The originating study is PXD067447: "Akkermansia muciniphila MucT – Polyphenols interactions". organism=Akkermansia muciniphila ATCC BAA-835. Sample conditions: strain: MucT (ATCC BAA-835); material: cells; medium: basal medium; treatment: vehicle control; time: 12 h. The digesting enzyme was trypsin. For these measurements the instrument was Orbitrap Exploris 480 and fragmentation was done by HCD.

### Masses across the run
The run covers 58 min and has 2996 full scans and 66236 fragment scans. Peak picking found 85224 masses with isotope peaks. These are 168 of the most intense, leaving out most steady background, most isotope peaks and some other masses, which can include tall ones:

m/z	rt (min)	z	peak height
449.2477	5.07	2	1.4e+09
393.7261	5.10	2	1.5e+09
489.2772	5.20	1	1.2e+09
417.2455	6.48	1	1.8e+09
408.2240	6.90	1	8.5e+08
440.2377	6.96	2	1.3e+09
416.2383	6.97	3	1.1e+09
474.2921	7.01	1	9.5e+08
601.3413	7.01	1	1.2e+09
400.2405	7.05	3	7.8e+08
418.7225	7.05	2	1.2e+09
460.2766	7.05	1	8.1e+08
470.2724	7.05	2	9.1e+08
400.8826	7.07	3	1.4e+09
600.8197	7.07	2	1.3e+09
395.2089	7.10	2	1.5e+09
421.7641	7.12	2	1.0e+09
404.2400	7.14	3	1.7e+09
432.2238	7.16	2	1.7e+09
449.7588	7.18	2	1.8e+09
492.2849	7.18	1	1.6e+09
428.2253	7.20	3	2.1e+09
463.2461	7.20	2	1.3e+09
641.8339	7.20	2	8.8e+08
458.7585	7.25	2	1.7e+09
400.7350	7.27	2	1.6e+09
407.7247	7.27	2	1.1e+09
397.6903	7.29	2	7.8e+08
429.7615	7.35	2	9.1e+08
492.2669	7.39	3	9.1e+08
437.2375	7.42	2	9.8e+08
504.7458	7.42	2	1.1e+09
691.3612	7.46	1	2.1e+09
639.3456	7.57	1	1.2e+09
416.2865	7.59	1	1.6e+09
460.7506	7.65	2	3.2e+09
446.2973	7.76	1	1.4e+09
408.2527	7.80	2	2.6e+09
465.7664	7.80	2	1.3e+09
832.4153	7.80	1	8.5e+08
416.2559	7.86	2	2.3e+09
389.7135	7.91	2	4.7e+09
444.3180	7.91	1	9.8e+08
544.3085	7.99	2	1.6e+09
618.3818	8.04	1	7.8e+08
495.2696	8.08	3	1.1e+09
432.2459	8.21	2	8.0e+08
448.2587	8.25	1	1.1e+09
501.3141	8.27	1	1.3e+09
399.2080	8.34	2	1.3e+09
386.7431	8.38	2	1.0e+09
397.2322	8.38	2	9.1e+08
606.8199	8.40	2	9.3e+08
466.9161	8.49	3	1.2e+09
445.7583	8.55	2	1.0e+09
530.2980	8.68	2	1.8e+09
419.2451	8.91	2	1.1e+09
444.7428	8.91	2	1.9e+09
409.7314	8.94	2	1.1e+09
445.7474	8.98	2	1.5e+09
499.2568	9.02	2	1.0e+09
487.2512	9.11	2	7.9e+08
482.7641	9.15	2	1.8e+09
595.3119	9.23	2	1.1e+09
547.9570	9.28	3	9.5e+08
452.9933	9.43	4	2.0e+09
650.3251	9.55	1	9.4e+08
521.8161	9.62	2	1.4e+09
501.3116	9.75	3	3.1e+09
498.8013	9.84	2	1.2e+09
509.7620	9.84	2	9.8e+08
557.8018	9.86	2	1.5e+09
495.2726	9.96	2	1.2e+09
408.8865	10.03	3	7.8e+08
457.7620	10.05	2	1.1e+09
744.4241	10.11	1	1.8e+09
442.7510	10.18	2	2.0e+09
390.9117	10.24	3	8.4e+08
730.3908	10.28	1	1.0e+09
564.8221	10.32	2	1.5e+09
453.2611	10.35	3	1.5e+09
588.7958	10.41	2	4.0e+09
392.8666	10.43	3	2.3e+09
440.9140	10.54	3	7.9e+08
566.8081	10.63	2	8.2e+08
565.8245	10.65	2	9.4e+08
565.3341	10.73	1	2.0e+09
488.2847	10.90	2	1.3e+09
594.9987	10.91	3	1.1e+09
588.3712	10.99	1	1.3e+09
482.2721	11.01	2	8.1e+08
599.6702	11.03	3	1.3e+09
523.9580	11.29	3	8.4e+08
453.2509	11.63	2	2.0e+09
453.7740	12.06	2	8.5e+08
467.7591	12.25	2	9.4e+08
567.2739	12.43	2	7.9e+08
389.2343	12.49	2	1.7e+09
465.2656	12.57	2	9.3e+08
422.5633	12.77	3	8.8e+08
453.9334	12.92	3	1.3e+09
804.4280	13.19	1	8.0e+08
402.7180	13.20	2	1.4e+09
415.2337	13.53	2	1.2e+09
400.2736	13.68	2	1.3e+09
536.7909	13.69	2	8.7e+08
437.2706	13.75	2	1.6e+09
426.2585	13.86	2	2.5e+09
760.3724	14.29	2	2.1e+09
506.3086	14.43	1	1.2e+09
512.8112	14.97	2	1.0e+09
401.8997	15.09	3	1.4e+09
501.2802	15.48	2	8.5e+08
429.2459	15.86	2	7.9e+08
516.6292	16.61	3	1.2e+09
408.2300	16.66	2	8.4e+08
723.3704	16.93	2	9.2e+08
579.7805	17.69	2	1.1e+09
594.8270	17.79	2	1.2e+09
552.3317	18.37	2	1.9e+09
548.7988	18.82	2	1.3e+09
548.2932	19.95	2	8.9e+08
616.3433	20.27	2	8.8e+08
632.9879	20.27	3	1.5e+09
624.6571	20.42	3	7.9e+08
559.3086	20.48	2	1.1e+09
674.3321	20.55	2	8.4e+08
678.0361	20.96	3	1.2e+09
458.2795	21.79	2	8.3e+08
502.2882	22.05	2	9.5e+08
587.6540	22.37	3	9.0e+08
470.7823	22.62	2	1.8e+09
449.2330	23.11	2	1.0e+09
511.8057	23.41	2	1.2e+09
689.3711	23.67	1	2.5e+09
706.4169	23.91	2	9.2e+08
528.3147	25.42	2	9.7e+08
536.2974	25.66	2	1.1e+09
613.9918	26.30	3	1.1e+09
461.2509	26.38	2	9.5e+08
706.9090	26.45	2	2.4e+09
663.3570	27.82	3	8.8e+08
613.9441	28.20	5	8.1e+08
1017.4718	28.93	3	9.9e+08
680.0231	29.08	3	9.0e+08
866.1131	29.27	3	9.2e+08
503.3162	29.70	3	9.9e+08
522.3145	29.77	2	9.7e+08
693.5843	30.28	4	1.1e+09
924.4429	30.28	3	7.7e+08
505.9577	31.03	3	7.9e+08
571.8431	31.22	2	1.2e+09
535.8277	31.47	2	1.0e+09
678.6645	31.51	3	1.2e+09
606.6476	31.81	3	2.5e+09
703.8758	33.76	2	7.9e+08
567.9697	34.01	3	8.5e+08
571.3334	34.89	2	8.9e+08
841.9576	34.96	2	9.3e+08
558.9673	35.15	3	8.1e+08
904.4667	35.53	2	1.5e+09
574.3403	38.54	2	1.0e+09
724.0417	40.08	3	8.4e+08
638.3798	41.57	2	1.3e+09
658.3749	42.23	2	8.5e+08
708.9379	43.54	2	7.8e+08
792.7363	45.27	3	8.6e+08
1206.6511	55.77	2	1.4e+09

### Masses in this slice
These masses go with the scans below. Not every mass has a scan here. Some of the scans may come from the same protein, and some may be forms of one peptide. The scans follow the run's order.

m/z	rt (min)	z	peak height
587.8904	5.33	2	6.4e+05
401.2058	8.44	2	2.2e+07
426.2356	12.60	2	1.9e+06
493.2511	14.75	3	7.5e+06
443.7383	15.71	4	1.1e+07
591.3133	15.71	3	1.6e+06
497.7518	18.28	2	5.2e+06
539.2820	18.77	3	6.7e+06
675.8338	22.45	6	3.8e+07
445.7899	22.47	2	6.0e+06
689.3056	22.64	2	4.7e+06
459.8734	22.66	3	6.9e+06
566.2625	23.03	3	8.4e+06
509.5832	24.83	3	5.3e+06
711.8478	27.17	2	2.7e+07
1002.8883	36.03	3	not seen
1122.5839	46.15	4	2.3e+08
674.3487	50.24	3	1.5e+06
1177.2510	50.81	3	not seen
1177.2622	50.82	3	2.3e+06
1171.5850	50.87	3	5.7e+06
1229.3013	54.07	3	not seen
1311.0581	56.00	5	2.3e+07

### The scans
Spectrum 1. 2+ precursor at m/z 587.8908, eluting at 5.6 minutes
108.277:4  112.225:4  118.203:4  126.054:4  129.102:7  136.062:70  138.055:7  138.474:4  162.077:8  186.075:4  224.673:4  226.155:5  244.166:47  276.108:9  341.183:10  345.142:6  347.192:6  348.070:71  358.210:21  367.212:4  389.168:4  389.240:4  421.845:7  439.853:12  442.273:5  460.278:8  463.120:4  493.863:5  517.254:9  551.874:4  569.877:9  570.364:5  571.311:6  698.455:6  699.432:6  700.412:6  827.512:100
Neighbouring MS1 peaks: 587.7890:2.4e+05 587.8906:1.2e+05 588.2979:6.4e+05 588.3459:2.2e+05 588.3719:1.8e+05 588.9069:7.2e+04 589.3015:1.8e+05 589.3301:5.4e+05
Assignments:
389.24	y6++
129.10	y1-H2O+
Proposed sequence: KRLLLEKFK (about even, 45%)

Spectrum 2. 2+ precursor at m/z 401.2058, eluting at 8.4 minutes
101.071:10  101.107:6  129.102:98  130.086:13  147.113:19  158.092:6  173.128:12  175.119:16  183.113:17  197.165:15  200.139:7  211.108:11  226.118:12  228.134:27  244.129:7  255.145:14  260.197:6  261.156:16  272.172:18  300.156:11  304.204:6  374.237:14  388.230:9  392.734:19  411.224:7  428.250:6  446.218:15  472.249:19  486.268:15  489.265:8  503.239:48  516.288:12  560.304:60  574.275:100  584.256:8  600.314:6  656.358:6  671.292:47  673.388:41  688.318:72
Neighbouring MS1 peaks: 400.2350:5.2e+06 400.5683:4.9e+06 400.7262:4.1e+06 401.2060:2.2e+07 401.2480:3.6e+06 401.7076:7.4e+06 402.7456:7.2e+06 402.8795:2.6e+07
Assignments:
175.12	y1+ +R
272.17	y2+ +P
446.22	y3+ +C[Propionamide]
503.24	y4+ +G
574.28	y5+ +A
688.32	y6+ +N
228.13	b2+ +LN
158.09	y1-NH3+
255.15	y2-NH3+
671.29	y6-NH3+
211.11	b2-NH3+
200.14	a2+
Proposed sequence: LNAGC[Propionamide]PR (highly likely, 90%)

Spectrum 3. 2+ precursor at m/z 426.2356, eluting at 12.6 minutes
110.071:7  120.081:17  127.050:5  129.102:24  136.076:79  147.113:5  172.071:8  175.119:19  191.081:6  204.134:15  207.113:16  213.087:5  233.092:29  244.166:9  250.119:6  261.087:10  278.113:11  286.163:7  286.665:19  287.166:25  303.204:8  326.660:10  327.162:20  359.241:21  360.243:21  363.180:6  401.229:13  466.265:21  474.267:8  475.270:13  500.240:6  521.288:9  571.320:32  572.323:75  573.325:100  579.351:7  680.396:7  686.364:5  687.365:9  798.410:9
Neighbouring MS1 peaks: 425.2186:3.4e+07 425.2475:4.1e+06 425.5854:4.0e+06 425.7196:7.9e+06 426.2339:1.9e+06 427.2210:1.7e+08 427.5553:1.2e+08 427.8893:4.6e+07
Assignments:
147.11	y1+ +K
204.13	y2+ +G
303.20	y3+ +V
466.27	y4+ +Y
579.35	y5+ +I
680.40	y6+ +T
172.07	b2+ +GN
129.10	y1-H2O+
136.08	imm(Y)
Proposed sequence: GNTIYVGK (almost certain, 99%)

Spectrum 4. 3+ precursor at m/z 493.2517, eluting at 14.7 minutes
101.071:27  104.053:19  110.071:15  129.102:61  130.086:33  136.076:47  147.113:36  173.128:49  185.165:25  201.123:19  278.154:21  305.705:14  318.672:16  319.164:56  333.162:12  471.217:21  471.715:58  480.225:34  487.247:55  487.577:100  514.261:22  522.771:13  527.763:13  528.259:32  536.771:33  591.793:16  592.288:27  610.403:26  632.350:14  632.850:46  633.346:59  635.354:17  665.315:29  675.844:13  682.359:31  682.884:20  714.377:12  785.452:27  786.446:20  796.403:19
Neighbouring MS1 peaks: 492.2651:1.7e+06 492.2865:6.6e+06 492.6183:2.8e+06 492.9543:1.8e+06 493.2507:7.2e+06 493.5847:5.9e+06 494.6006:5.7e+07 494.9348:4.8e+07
Assignments:
147.11	y1+ +K
278.15	y2+ +M
633.35	y5+ +NIQ
796.40	y6+ +Y
480.23	b7++
536.77	b8++ +I
129.10	y1-H2O+
130.09	y1-NH3+
528.26	b4-NH3+
665.32	b5-NH3+
333.16	b5-NH3++
471.72	b7-NH3++
527.76	b8-H2O++
591.79	b9-H2O++
592.29	b9-NH3++
101.07	a1+
487.25	precursor-H2O+++
487.58	precursor-NH3+++
104.05	imm(M)
110.07	imm(H)
136.08	imm(Y)
Proposed sequence: QYRPHYNIQMK (almost certain, 99%)

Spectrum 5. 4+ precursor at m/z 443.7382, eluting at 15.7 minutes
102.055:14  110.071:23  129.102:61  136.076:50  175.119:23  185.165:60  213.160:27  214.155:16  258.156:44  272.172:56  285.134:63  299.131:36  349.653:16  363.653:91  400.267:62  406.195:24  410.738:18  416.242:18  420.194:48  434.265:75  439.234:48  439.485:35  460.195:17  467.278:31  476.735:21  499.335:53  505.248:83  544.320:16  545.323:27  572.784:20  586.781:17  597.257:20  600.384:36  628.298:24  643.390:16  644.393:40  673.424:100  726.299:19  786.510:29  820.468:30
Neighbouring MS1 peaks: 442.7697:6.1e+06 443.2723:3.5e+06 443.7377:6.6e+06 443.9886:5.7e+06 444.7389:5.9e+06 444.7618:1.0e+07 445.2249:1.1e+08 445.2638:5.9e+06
Assignments:
175.12	y1+ +R
272.17	y2+ +P
400.27	y3+ +K
499.34	y4+ +V
600.38	y5+ +T
820.47	y7+ +GY
410.74	y7++
467.28	y8++ +L
460.20	b3+ +RC[Propionamide]E
597.26	b4+ +H
299.13	b4++
726.30	b5+ +E
363.65	b5++
420.19	b6++ +I
476.74	b7++ +L
505.25	b8++ +G
586.78	b9++ +Y
628.30	b10-H2O++
439.23	precursor-H2O++++
439.49	precursor-NH3++++
102.06	imm(E)
110.07	imm(H)
136.08	imm(Y)
Proposed sequence: RC[Propionamide]EHEILGYTVKPR (more likely than not, 70%)

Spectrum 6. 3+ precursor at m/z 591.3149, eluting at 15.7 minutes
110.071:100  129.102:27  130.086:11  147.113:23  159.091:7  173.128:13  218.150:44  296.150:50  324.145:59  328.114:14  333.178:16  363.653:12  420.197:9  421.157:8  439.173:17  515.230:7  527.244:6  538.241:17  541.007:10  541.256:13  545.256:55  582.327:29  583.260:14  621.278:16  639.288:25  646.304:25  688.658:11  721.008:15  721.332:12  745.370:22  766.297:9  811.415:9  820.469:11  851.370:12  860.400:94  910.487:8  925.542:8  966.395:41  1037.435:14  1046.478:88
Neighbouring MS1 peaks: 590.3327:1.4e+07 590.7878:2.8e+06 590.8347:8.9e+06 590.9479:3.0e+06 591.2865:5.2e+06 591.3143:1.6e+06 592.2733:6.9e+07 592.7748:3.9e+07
Assignments:
820.47	y7+
363.65	b5++
420.20	b6++ +I
110.07	imm(H)
Proposed sequence: RC[Propionamide]EHEILGYTVKPR (less likely, 35%)

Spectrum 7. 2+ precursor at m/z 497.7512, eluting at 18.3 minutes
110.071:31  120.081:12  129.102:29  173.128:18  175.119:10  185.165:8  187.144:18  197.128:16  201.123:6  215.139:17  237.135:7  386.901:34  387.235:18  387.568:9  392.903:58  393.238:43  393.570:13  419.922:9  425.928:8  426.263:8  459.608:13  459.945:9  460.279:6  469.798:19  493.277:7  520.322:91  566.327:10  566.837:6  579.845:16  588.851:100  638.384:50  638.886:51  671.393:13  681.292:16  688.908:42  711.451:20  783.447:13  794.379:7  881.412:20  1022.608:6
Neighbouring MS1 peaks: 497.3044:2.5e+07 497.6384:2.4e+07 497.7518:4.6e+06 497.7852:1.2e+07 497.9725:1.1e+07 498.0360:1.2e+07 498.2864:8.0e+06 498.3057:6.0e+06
Assignments:
175.12	y1+ +R
681.29	y5+
794.38	y6+ +I
881.41	y7+ +S
201.12	b2+ +IS
173.13	a2+
Proposed sequence: ISINDYNR (highly likely, 90%)

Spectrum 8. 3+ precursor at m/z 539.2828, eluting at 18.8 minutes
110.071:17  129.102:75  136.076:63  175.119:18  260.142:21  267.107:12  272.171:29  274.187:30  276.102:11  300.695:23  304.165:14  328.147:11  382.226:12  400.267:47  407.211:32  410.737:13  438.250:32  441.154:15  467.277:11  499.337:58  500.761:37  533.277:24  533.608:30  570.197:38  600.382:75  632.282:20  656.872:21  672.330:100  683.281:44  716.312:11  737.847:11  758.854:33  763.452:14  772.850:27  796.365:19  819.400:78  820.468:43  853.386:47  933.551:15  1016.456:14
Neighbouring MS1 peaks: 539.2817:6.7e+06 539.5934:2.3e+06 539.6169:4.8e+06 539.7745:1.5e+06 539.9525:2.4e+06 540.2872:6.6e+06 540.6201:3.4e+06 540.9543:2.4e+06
Assignments:
175.12	y1+ +R
272.17	y2+ +P
400.27	y3+ +K
499.34	y4+ +V
600.38	y5+ +T
300.70	y5++
763.45	y6+ +Y
382.23	y6++
820.47	y7+ +G
410.74	y7++
933.55	y8+ +L
467.28	y8++
656.87	y11++ +HEI
438.25	y11+++
441.15	b3+ +C[Propionamide]EH
570.20	b4+ +E
683.28	b5+ +I
796.37	b6+ +L
853.39	b7+ +G
1016.46	b8+ +Y
276.10	a2+
533.28	precursor-H2O+++
533.61	precursor-NH3+++
267.11	internal EH
110.07	imm(H)
136.08	imm(Y)
Proposed sequence: C[Propionamide]EHEILGYTVKPR (more likely than not, 75%)

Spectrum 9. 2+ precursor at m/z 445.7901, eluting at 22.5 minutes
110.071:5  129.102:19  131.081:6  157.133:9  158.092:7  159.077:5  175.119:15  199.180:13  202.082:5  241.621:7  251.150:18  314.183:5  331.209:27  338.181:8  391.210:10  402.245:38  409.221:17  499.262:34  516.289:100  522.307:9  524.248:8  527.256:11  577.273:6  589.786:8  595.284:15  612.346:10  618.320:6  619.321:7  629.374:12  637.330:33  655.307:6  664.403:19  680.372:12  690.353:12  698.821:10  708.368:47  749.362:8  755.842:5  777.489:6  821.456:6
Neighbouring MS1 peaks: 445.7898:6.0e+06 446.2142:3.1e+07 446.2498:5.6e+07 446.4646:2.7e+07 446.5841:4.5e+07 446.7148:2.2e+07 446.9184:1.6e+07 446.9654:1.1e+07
Assignments:
664.40	y5+
777.49	y6+ +I
129.10	y1-H2O+
199.18	a2+
Proposed sequence: IIQLYLK (less likely, 35%); LLLEKFK (less likely, 20%)
More than one peptide fits the precursor and some of the fragments.
Probably co-isolated: IHSAIDALNAGVR [z=3] - y1+ 175.12, b2+ 251.15, y3+ 331.21, b3+ 338.18, y4+ 402.25, b4+ 409.22, y5+ 516.29, b5+ 522.31, y6+ 629.37, b6+ 637.33, b7+ 708.37, b8+ 821.46

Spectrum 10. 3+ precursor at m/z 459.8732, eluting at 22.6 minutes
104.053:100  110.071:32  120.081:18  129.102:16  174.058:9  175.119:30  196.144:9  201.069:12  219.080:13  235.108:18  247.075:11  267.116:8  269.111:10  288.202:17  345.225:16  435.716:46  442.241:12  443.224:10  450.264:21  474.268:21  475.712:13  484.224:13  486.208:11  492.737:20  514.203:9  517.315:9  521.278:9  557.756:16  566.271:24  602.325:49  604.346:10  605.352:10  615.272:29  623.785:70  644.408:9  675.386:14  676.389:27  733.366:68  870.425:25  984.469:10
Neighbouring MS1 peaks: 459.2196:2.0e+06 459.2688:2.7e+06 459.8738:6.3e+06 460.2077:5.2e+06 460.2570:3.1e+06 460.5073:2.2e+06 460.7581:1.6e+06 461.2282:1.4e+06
Assignments:
175.12	y1+ +R
345.23	y3+ +AV
474.27	y4+ +E
602.33	y5+ +Q
733.37	y6+ +M
870.43	y7+ +H
435.72	y7++
984.47	y8+ +N
492.74	y8++
566.27	y9++ +F
623.79	y10++ +D
247.08	b2+ +MD
484.22	y8-NH3++
557.76	y9-NH3++
615.27	y10-NH3++
219.08	a2+
514.20	internal DFNH
104.05	imm(M)
110.07	imm(H)
120.08	imm(F)
Proposed sequence: MDFNHMQEAVR (almost certain, 99%)

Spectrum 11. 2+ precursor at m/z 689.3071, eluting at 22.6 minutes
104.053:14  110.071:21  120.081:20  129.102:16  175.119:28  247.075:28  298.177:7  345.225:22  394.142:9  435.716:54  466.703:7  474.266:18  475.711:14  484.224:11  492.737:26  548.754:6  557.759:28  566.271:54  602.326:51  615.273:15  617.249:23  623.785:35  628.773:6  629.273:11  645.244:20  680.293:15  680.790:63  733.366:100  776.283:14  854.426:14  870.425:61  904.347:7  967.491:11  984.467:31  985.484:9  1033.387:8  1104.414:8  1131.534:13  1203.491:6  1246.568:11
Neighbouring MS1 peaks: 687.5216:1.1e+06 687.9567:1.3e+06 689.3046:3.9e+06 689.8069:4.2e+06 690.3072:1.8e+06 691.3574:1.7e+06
The same neutral mass as scan 10, in a different charge state and at about the same time. Recurring here: that scan's y5+, y6+, y7+, y7++, y8+, y8++, y9++ and y10++.
Assignments:
175.12	y1+ +R
345.23	y3+ +AV
474.27	y4+ +E
602.33	y5+ +Q
733.37	y6+ +M
870.43	y7+ +H
435.72	y7++
984.47	y8+ +N
492.74	y8++
1131.53	y9+ +F
566.27	y9++
1246.57	y10+ +D
623.79	y10++
247.08	b2+ +MD
394.14	b3+ +F
645.24	b5+ +NH
776.28	b6+ +M
904.35	b7+ +Q
1033.39	b8+ +E
1104.41	b9+ +A
1203.49	b10+ +V
484.22	y8-NH3++
557.76	y9-NH3++
615.27	y10-NH3++
617.25	a5+
680.29	precursor-H2O++
680.79	precursor-NH3++
104.05	imm(M)
110.07	imm(H)
120.08	imm(F)
Proposed sequence: MDFNHMQEAVR (almost certain, 99%)

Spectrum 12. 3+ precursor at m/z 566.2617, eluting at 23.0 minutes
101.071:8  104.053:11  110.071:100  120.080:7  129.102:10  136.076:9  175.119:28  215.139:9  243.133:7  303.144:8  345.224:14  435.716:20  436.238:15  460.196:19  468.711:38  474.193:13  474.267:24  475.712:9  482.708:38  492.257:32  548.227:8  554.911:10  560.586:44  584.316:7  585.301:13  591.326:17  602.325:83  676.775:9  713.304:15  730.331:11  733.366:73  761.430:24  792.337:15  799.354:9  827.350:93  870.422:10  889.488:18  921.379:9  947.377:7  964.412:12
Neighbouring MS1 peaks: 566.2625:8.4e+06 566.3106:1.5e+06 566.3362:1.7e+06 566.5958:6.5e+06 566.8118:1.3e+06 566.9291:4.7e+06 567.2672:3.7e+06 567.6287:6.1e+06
Relative to scan 11, this peptide measures about 319.16 Da heavier. Shared peaks include scan 11's y1+, y3+, y4+, y5+, y6+, y7+ and y7++. Shifted by that mass: that scan's b3+ to 713.30 (b5+ here), b5+ to 964.41 (b7+ here).
Assignments:
175.12	y1+ +R
345.22	y3+ +AV
474.27	y4+ +E
602.33	y5+ +Q
733.37	y6+ +M
870.42	y7+ +H
435.72	y7++
713.30	b5+
827.35	b6+ +N
964.41	b7+ +H
482.71	b7++
548.23	b8++ +M
676.78	b10++ +QE
584.32	y5-H2O+
585.30	y5-NH3+
303.14	b2-NH3+
947.38	b7-NH3+
474.19	b7-NH3++
799.35	a6+
560.59	precursor-NH3+++
101.07	imm(Q)
104.05	imm(M)
110.07	imm(H)
120.08	imm(F)
136.08	imm(Y)
Proposed sequence: YRMDFNHMQEAVR (almost certain, 99%)
Probably co-isolated: LEQGIVPGYR [z=2] - b2+ 243.13, y4+ 492.26, y5+ 591.33, y7+ 761.43, y8+ 889.49

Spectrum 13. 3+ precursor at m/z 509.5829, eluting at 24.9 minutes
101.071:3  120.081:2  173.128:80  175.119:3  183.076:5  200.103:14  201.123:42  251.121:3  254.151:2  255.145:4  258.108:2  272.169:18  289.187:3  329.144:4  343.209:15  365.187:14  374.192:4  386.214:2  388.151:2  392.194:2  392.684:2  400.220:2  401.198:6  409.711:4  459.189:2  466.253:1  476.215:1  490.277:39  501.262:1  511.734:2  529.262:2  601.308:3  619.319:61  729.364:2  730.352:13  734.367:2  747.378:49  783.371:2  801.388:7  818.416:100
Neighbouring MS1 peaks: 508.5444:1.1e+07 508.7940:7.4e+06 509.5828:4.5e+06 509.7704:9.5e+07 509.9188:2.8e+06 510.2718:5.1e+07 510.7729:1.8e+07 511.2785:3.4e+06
Assignments:
175.12	y1+ +R
386.21	y4+ +PGG
734.37	y7+ +PHN
511.73	y9++ +C[Propionamide]N
374.19	b3-H2O+
251.12	a2+
120.08	imm(F)
Proposed sequence: MFILC[Propionamide]NPHNPGGR (less likely, 35%)

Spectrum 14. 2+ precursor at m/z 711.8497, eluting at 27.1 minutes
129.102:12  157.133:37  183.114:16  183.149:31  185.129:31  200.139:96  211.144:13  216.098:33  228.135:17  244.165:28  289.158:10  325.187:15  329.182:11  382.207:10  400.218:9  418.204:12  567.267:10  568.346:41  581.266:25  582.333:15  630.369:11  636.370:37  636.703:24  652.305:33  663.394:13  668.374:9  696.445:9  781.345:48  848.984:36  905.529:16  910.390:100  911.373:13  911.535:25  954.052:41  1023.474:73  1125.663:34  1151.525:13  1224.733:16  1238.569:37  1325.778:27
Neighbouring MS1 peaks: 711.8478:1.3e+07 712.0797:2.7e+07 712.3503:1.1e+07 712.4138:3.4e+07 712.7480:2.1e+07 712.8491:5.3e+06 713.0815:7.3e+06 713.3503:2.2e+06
Assignments:
289.16	y2+ +NR
418.20	y3+ +E
581.27	y4+ +Y
652.31	y5+ +A
781.35	y6+ +E
910.39	y7+ +E
1023.47	y8+ +L
1151.53	y9+ +Q
1238.57	y10+ +S
185.13	b2+ +AL
400.22	b4+ +SQ
567.27	y9-H2O++
382.21	b4-H2O+
157.13	a2+
244.17	a3+
216.10	internal SQ
329.18	internal LSQ
Proposed sequence: ALSQLEEAYENR (almost certain, 99%)
Probably co-isolated: NLPLGTNVTVTISQKPVQPK [z=3] - b2+ 228.14, b3+ 325.19, y5+ 568.35, y6+ 696.45, y8+ 911.54, y10+ 1125.66, y11+ 1224.73, y12+ 1325.78

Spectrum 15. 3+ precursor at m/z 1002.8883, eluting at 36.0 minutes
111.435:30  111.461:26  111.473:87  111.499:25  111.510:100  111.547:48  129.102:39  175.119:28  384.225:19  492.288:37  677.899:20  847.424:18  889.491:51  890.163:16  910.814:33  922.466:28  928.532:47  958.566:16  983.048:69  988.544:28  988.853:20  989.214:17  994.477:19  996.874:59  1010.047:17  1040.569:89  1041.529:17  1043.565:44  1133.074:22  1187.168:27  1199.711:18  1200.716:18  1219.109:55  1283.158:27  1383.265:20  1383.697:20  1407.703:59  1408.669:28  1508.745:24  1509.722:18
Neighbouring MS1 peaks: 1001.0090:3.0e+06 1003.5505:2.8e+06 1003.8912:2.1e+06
Assignments: none
Proposed sequence: unknown

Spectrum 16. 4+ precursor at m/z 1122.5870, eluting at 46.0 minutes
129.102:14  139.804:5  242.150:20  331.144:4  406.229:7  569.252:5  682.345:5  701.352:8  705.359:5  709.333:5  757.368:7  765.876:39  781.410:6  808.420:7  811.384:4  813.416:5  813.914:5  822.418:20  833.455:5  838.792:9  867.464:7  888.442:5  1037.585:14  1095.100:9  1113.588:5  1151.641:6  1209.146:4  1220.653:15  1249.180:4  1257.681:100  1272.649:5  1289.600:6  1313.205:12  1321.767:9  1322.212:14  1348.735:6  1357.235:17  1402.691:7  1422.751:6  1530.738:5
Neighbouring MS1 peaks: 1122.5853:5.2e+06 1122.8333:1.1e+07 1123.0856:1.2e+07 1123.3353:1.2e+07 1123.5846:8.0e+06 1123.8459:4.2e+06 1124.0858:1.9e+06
Assignments: none
Proposed sequence: no confident match

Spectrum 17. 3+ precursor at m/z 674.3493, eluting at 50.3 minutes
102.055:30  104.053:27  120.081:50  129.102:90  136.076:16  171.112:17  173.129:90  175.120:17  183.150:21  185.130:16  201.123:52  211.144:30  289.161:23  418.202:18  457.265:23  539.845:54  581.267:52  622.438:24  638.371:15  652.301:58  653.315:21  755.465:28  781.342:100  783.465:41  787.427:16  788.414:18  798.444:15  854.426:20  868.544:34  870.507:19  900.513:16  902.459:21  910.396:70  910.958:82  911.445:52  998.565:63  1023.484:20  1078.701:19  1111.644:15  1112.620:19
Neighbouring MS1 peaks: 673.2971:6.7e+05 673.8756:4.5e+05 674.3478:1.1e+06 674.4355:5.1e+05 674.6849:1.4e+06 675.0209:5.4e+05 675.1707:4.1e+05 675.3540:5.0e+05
Against scan 14, this peptide measures about 598.34 Da heavier. Shared peaks include scan 14's y2+, y3+, y4+, y5+, y6+, y7+ and y8+. Shifted by that mass: that scan's b2+ to 783.47 (b7+ here), b4+ to 998.57 (b9+ here).
Assignments:
175.12	y1+ +R
289.16	y2+ +N
418.20	y3+ +E
581.27	y4+ +Y
652.30	y5+ +A
781.34	y6+ +E
910.40	y7+ +E
1023.48	y8+ +L
854.43	y14++
910.96	y15++ +L
201.12	b2+ +SI
783.47	b7+
870.51	b8+ +S
998.57	b9+ +Q
1111.64	b10+ +L
902.46	y15-NH3++
173.13	a2+
185.13	internal AL
102.06	imm(E)
136.08	imm(Y)
Proposed sequence: SILERALSQLEEAYENR (almost certain, 99%)

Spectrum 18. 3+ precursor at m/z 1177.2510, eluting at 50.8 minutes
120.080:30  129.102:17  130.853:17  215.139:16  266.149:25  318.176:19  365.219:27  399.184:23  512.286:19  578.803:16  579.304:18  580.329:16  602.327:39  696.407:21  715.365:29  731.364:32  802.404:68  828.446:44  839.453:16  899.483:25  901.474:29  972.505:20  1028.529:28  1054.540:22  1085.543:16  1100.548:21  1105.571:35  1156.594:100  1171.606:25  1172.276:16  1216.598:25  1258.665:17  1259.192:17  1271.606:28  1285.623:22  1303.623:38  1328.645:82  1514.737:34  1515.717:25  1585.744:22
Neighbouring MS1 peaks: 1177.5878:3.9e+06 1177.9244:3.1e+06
Assignments:
318.18	y3+ +NGK
602.33	y6+ +GNL
731.36	y7+ +E
802.40	y8+ +A
901.47	y9+ +V
972.51	y10+ +A
1156.59	y12+ +PS
578.80	y12++
1271.61	y13+ +D
1328.65	y14+ +G
1514.74	y15+ +W
1585.74	y16+ +A
1105.57	y22++
215.14	b2+ +TL
715.37	b7+
828.45	b8+ +I
899.48	b9+ +A
1028.53	b10+ +E
1085.54	b11+ +G
129.10	y1-H2O+
266.15	internal PPA
365.22	internal PPAV
512.29	internal PPAVF
120.08	imm(F)
579.30	y12++ 13C
Proposed sequence: TLVESGQIAEGM[Oxidation]SPPAVFLAWGDPSAVAEGNLNGK as its M+1 isotope (about even, 60%); TLVESGQIAEGMSPP[Oxidation]AVFLAWGDPSAVAEGNLNGK as its M+1 isotope (less likely, 20%); TLVESGQIAEGMSP[Oxidation]PAVFLAWGDPSAVAEGNLNGK as its M+1 isotope (less likely, 20%)
The fragments leave the site open.

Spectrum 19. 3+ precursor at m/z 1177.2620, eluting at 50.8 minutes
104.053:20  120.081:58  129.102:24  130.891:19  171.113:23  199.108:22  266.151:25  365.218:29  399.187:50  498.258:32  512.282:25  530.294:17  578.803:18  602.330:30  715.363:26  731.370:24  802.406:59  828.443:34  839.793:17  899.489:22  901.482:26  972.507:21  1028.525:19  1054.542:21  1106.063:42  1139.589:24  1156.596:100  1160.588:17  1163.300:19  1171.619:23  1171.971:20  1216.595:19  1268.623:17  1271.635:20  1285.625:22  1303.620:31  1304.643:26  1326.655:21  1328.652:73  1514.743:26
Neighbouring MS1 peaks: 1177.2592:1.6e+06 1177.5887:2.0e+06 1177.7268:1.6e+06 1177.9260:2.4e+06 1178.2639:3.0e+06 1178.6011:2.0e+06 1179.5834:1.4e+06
Assignments:
602.33	y6+
731.37	y7+ +E
802.41	y8+ +A
901.48	y9+ +V
972.51	y10+ +A
1156.60	y12+ +PS
578.80	y12++
1271.64	y13+ +D
1328.65	y14+ +G
1514.74	y15+ +W
715.36	b7+
828.44	b8+ +I
899.49	b9+ +A
1028.53	b10+ +E
1216.60	b12+ +GM
1303.62	b13+ +S
129.10	y1-H2O+
1139.59	y12-NH3+
1285.63	b13-H2O+
171.11	internal AV
104.05	imm(M)
120.08	imm(F)
Proposed sequence: TLVESGQIAEGMSPP[Oxidation]AVFLAWGDPSAVAEGNLNGK as its M+1 isotope (less likely, 35%); TLVESGQIAEGMSP[Oxidation]PAVFLAWGDPSAVAEGNLNGK as its M+1 isotope (less likely, 35%); TLVESGQIAEGM[Oxidation]SPPAVFLAWGDPSAVAEGNLNGK as its M+1 isotope (less likely, 15%); TLVESGQIAEGMSPPAVFLAW[Oxidation]GDPSAVAEGNLNGK as its M+1 isotope (less likely, 5%)
The fragments leave the site open.

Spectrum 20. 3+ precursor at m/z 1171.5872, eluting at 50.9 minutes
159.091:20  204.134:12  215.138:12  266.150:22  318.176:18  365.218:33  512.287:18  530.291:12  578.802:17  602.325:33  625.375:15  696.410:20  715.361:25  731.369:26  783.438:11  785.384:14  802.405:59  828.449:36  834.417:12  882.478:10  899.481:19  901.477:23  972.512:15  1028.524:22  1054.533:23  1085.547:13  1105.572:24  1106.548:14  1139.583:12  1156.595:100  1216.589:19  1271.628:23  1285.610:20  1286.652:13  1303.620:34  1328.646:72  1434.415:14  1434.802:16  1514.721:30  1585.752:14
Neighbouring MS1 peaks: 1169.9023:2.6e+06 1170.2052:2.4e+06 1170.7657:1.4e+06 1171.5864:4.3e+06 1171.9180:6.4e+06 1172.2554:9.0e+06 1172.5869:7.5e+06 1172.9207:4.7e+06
Assignments:
204.13	y2+ +GK
318.18	y3+ +N
602.33	y6+ +GNL
731.37	y7+ +E
802.41	y8+ +A
901.48	y9+ +V
972.51	y10+ +A
1156.60	y12+ +PS
578.80	y12++
1271.63	y13+ +D
1328.65	y14+ +G
1514.72	y15+ +W
1585.75	y16+ +A
1105.57	y22++
215.14	b2+ +TL
715.36	b7+
828.45	b8+ +I
899.48	b9+ +A
1028.52	b10+ +E
1085.55	b11+ +G
1216.59	b12+ +M
1303.62	b13+ +S
785.38	y8-NH3+
1285.61	b13-H2O+
266.15	internal PPA
365.22	internal PPAV
512.29	internal PPAVF
625.38	internal PPAVFL
159.09	imm(W)
Proposed sequence: TLVESGQIAEGMSPPAVFLAWGDPSAVAEGNLNGK (almost certain, 99%)

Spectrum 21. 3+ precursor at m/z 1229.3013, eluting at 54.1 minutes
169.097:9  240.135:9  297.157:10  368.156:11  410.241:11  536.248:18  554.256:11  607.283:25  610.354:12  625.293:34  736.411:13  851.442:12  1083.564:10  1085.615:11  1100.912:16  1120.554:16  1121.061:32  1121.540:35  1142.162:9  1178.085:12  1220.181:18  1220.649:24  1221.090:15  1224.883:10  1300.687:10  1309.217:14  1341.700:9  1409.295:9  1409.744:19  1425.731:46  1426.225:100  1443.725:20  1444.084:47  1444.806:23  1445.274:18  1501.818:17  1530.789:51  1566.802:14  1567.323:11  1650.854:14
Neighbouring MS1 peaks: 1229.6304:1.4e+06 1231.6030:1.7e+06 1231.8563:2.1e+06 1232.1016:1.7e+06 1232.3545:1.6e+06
Assignments:
736.41	y6+
851.44	y7+ +D
1121.54	y20++
1178.09	y21++ +L
1426.23	y26++
1566.80	y29++ +API
1650.85	y31++ +PA
554.26	b7+
625.29	b8+ +A
1444.81	b16+
1409.74	y12-H2O+
368.16	b5-H2O+
536.25	b7-H2O+
607.28	b8-H2O+
169.10	internal PA
240.14	internal PAA
297.16	internal AAGP
410.24	internal PALQ
610.35	internal PALQSL
Proposed sequence: EGAAGPAAPIPALQSLPLTSCPICSFTLQDYKNVGR (about even, 60%)

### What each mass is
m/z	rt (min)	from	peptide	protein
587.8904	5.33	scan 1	KRLLLEKFK (only a guess)	Excinuclease ABC C subunit domain protein (B2URH7), if the peptide is right
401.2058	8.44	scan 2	LNAGC[Propionamide]PR	cysteine-S-conjugate beta-lyase (B2UPN3)
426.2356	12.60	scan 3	GNTIYVGK	Excinuclease ABC C subunit domain protein (B2URH7)
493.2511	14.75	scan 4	QYRPHYNIQMK	Excinuclease ABC C subunit domain protein (B2URH7)
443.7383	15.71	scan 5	RC[Propionamide]EHEILGYTVKPR (uncertain)	cysteine-S-conjugate beta-lyase (B2UPN3), if the peptide is right
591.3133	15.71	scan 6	RC[Propionamide]EHEILGYTVKPR (only a guess)	cysteine-S-conjugate beta-lyase (B2UPN3), if the peptide is right
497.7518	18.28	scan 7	ISINDYNR	Excinuclease ABC C subunit domain protein (B2URH7)
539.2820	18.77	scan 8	C[Propionamide]EHEILGYTVKPR (uncertain)	cysteine-S-conjugate beta-lyase (B2UPN3), if the peptide is right
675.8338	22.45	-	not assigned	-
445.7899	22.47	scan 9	IIQLYLK (only a guess)	-
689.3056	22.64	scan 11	MDFNHMQEAVR	cysteine-S-conjugate beta-lyase (B2UPN3)
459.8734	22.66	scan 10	MDFNHMQEAVR	cysteine-S-conjugate beta-lyase (B2UPN3)
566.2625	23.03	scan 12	YRMDFNHMQEAVR	cysteine-S-conjugate beta-lyase (B2UPN3)
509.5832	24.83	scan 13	MFILC[Propionamide]NPHNPGGR (only a guess)	cysteine-S-conjugate beta-lyase (B2UPN3), if the peptide is right
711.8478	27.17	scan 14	ALSQLEEAYENR	cysteine-S-conjugate beta-lyase (B2UPN3)
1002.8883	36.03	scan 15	not assigned	-
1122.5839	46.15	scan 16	not assigned	-
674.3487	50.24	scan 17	SILERALSQLEEAYENR	cysteine-S-conjugate beta-lyase (B2UPN3)
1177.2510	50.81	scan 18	TLVESGQIAEGM[Oxidation]SPPAVFLAWGDPSAVAEGNLNGK as its M+1 isotope (site uncertain)	Uncharacterized protein (A0A2N8ITX9)
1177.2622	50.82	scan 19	TLVESGQIAEGMSPP[Oxidation]AVFLAWGDPSAVAEGNLNGK as its M+1 isotope (site uncertain)	Uncharacterized protein (A0A2N8ITX9)
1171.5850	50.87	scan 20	TLVESGQIAEGMSPPAVFLAWGDPSAVAEGNLNGK	Uncharacterized protein (A0A2N8ITX9)
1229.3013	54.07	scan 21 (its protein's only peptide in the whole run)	EGAAGPAAPIPALQSLPLTSCPICSFTLQDYKNVGR (uncertain)	UvrB/UvrC protein (B2ULB4), if the peptide is right (rests on one peptide)
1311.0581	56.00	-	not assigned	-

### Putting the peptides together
- Scans 2, 10, 11, 12, 14 and 17: 5 peptides of cysteine-S-conjugate beta-lyase (Amuc_2102, B2UPN3). These scans cover residues 147-159 and 368-391 of its 400 residues. Scans 5, 6, 8 and 13 may belong here too.
- Scans 3, 4 and 7: 3 peptides of Excinuclease ABC C subunit domain protein (Amuc_1237, B2URH7). These scans cover residues 6-13, 68-78 and 165-172 of its 498 residues. Scan 1 may belong here too.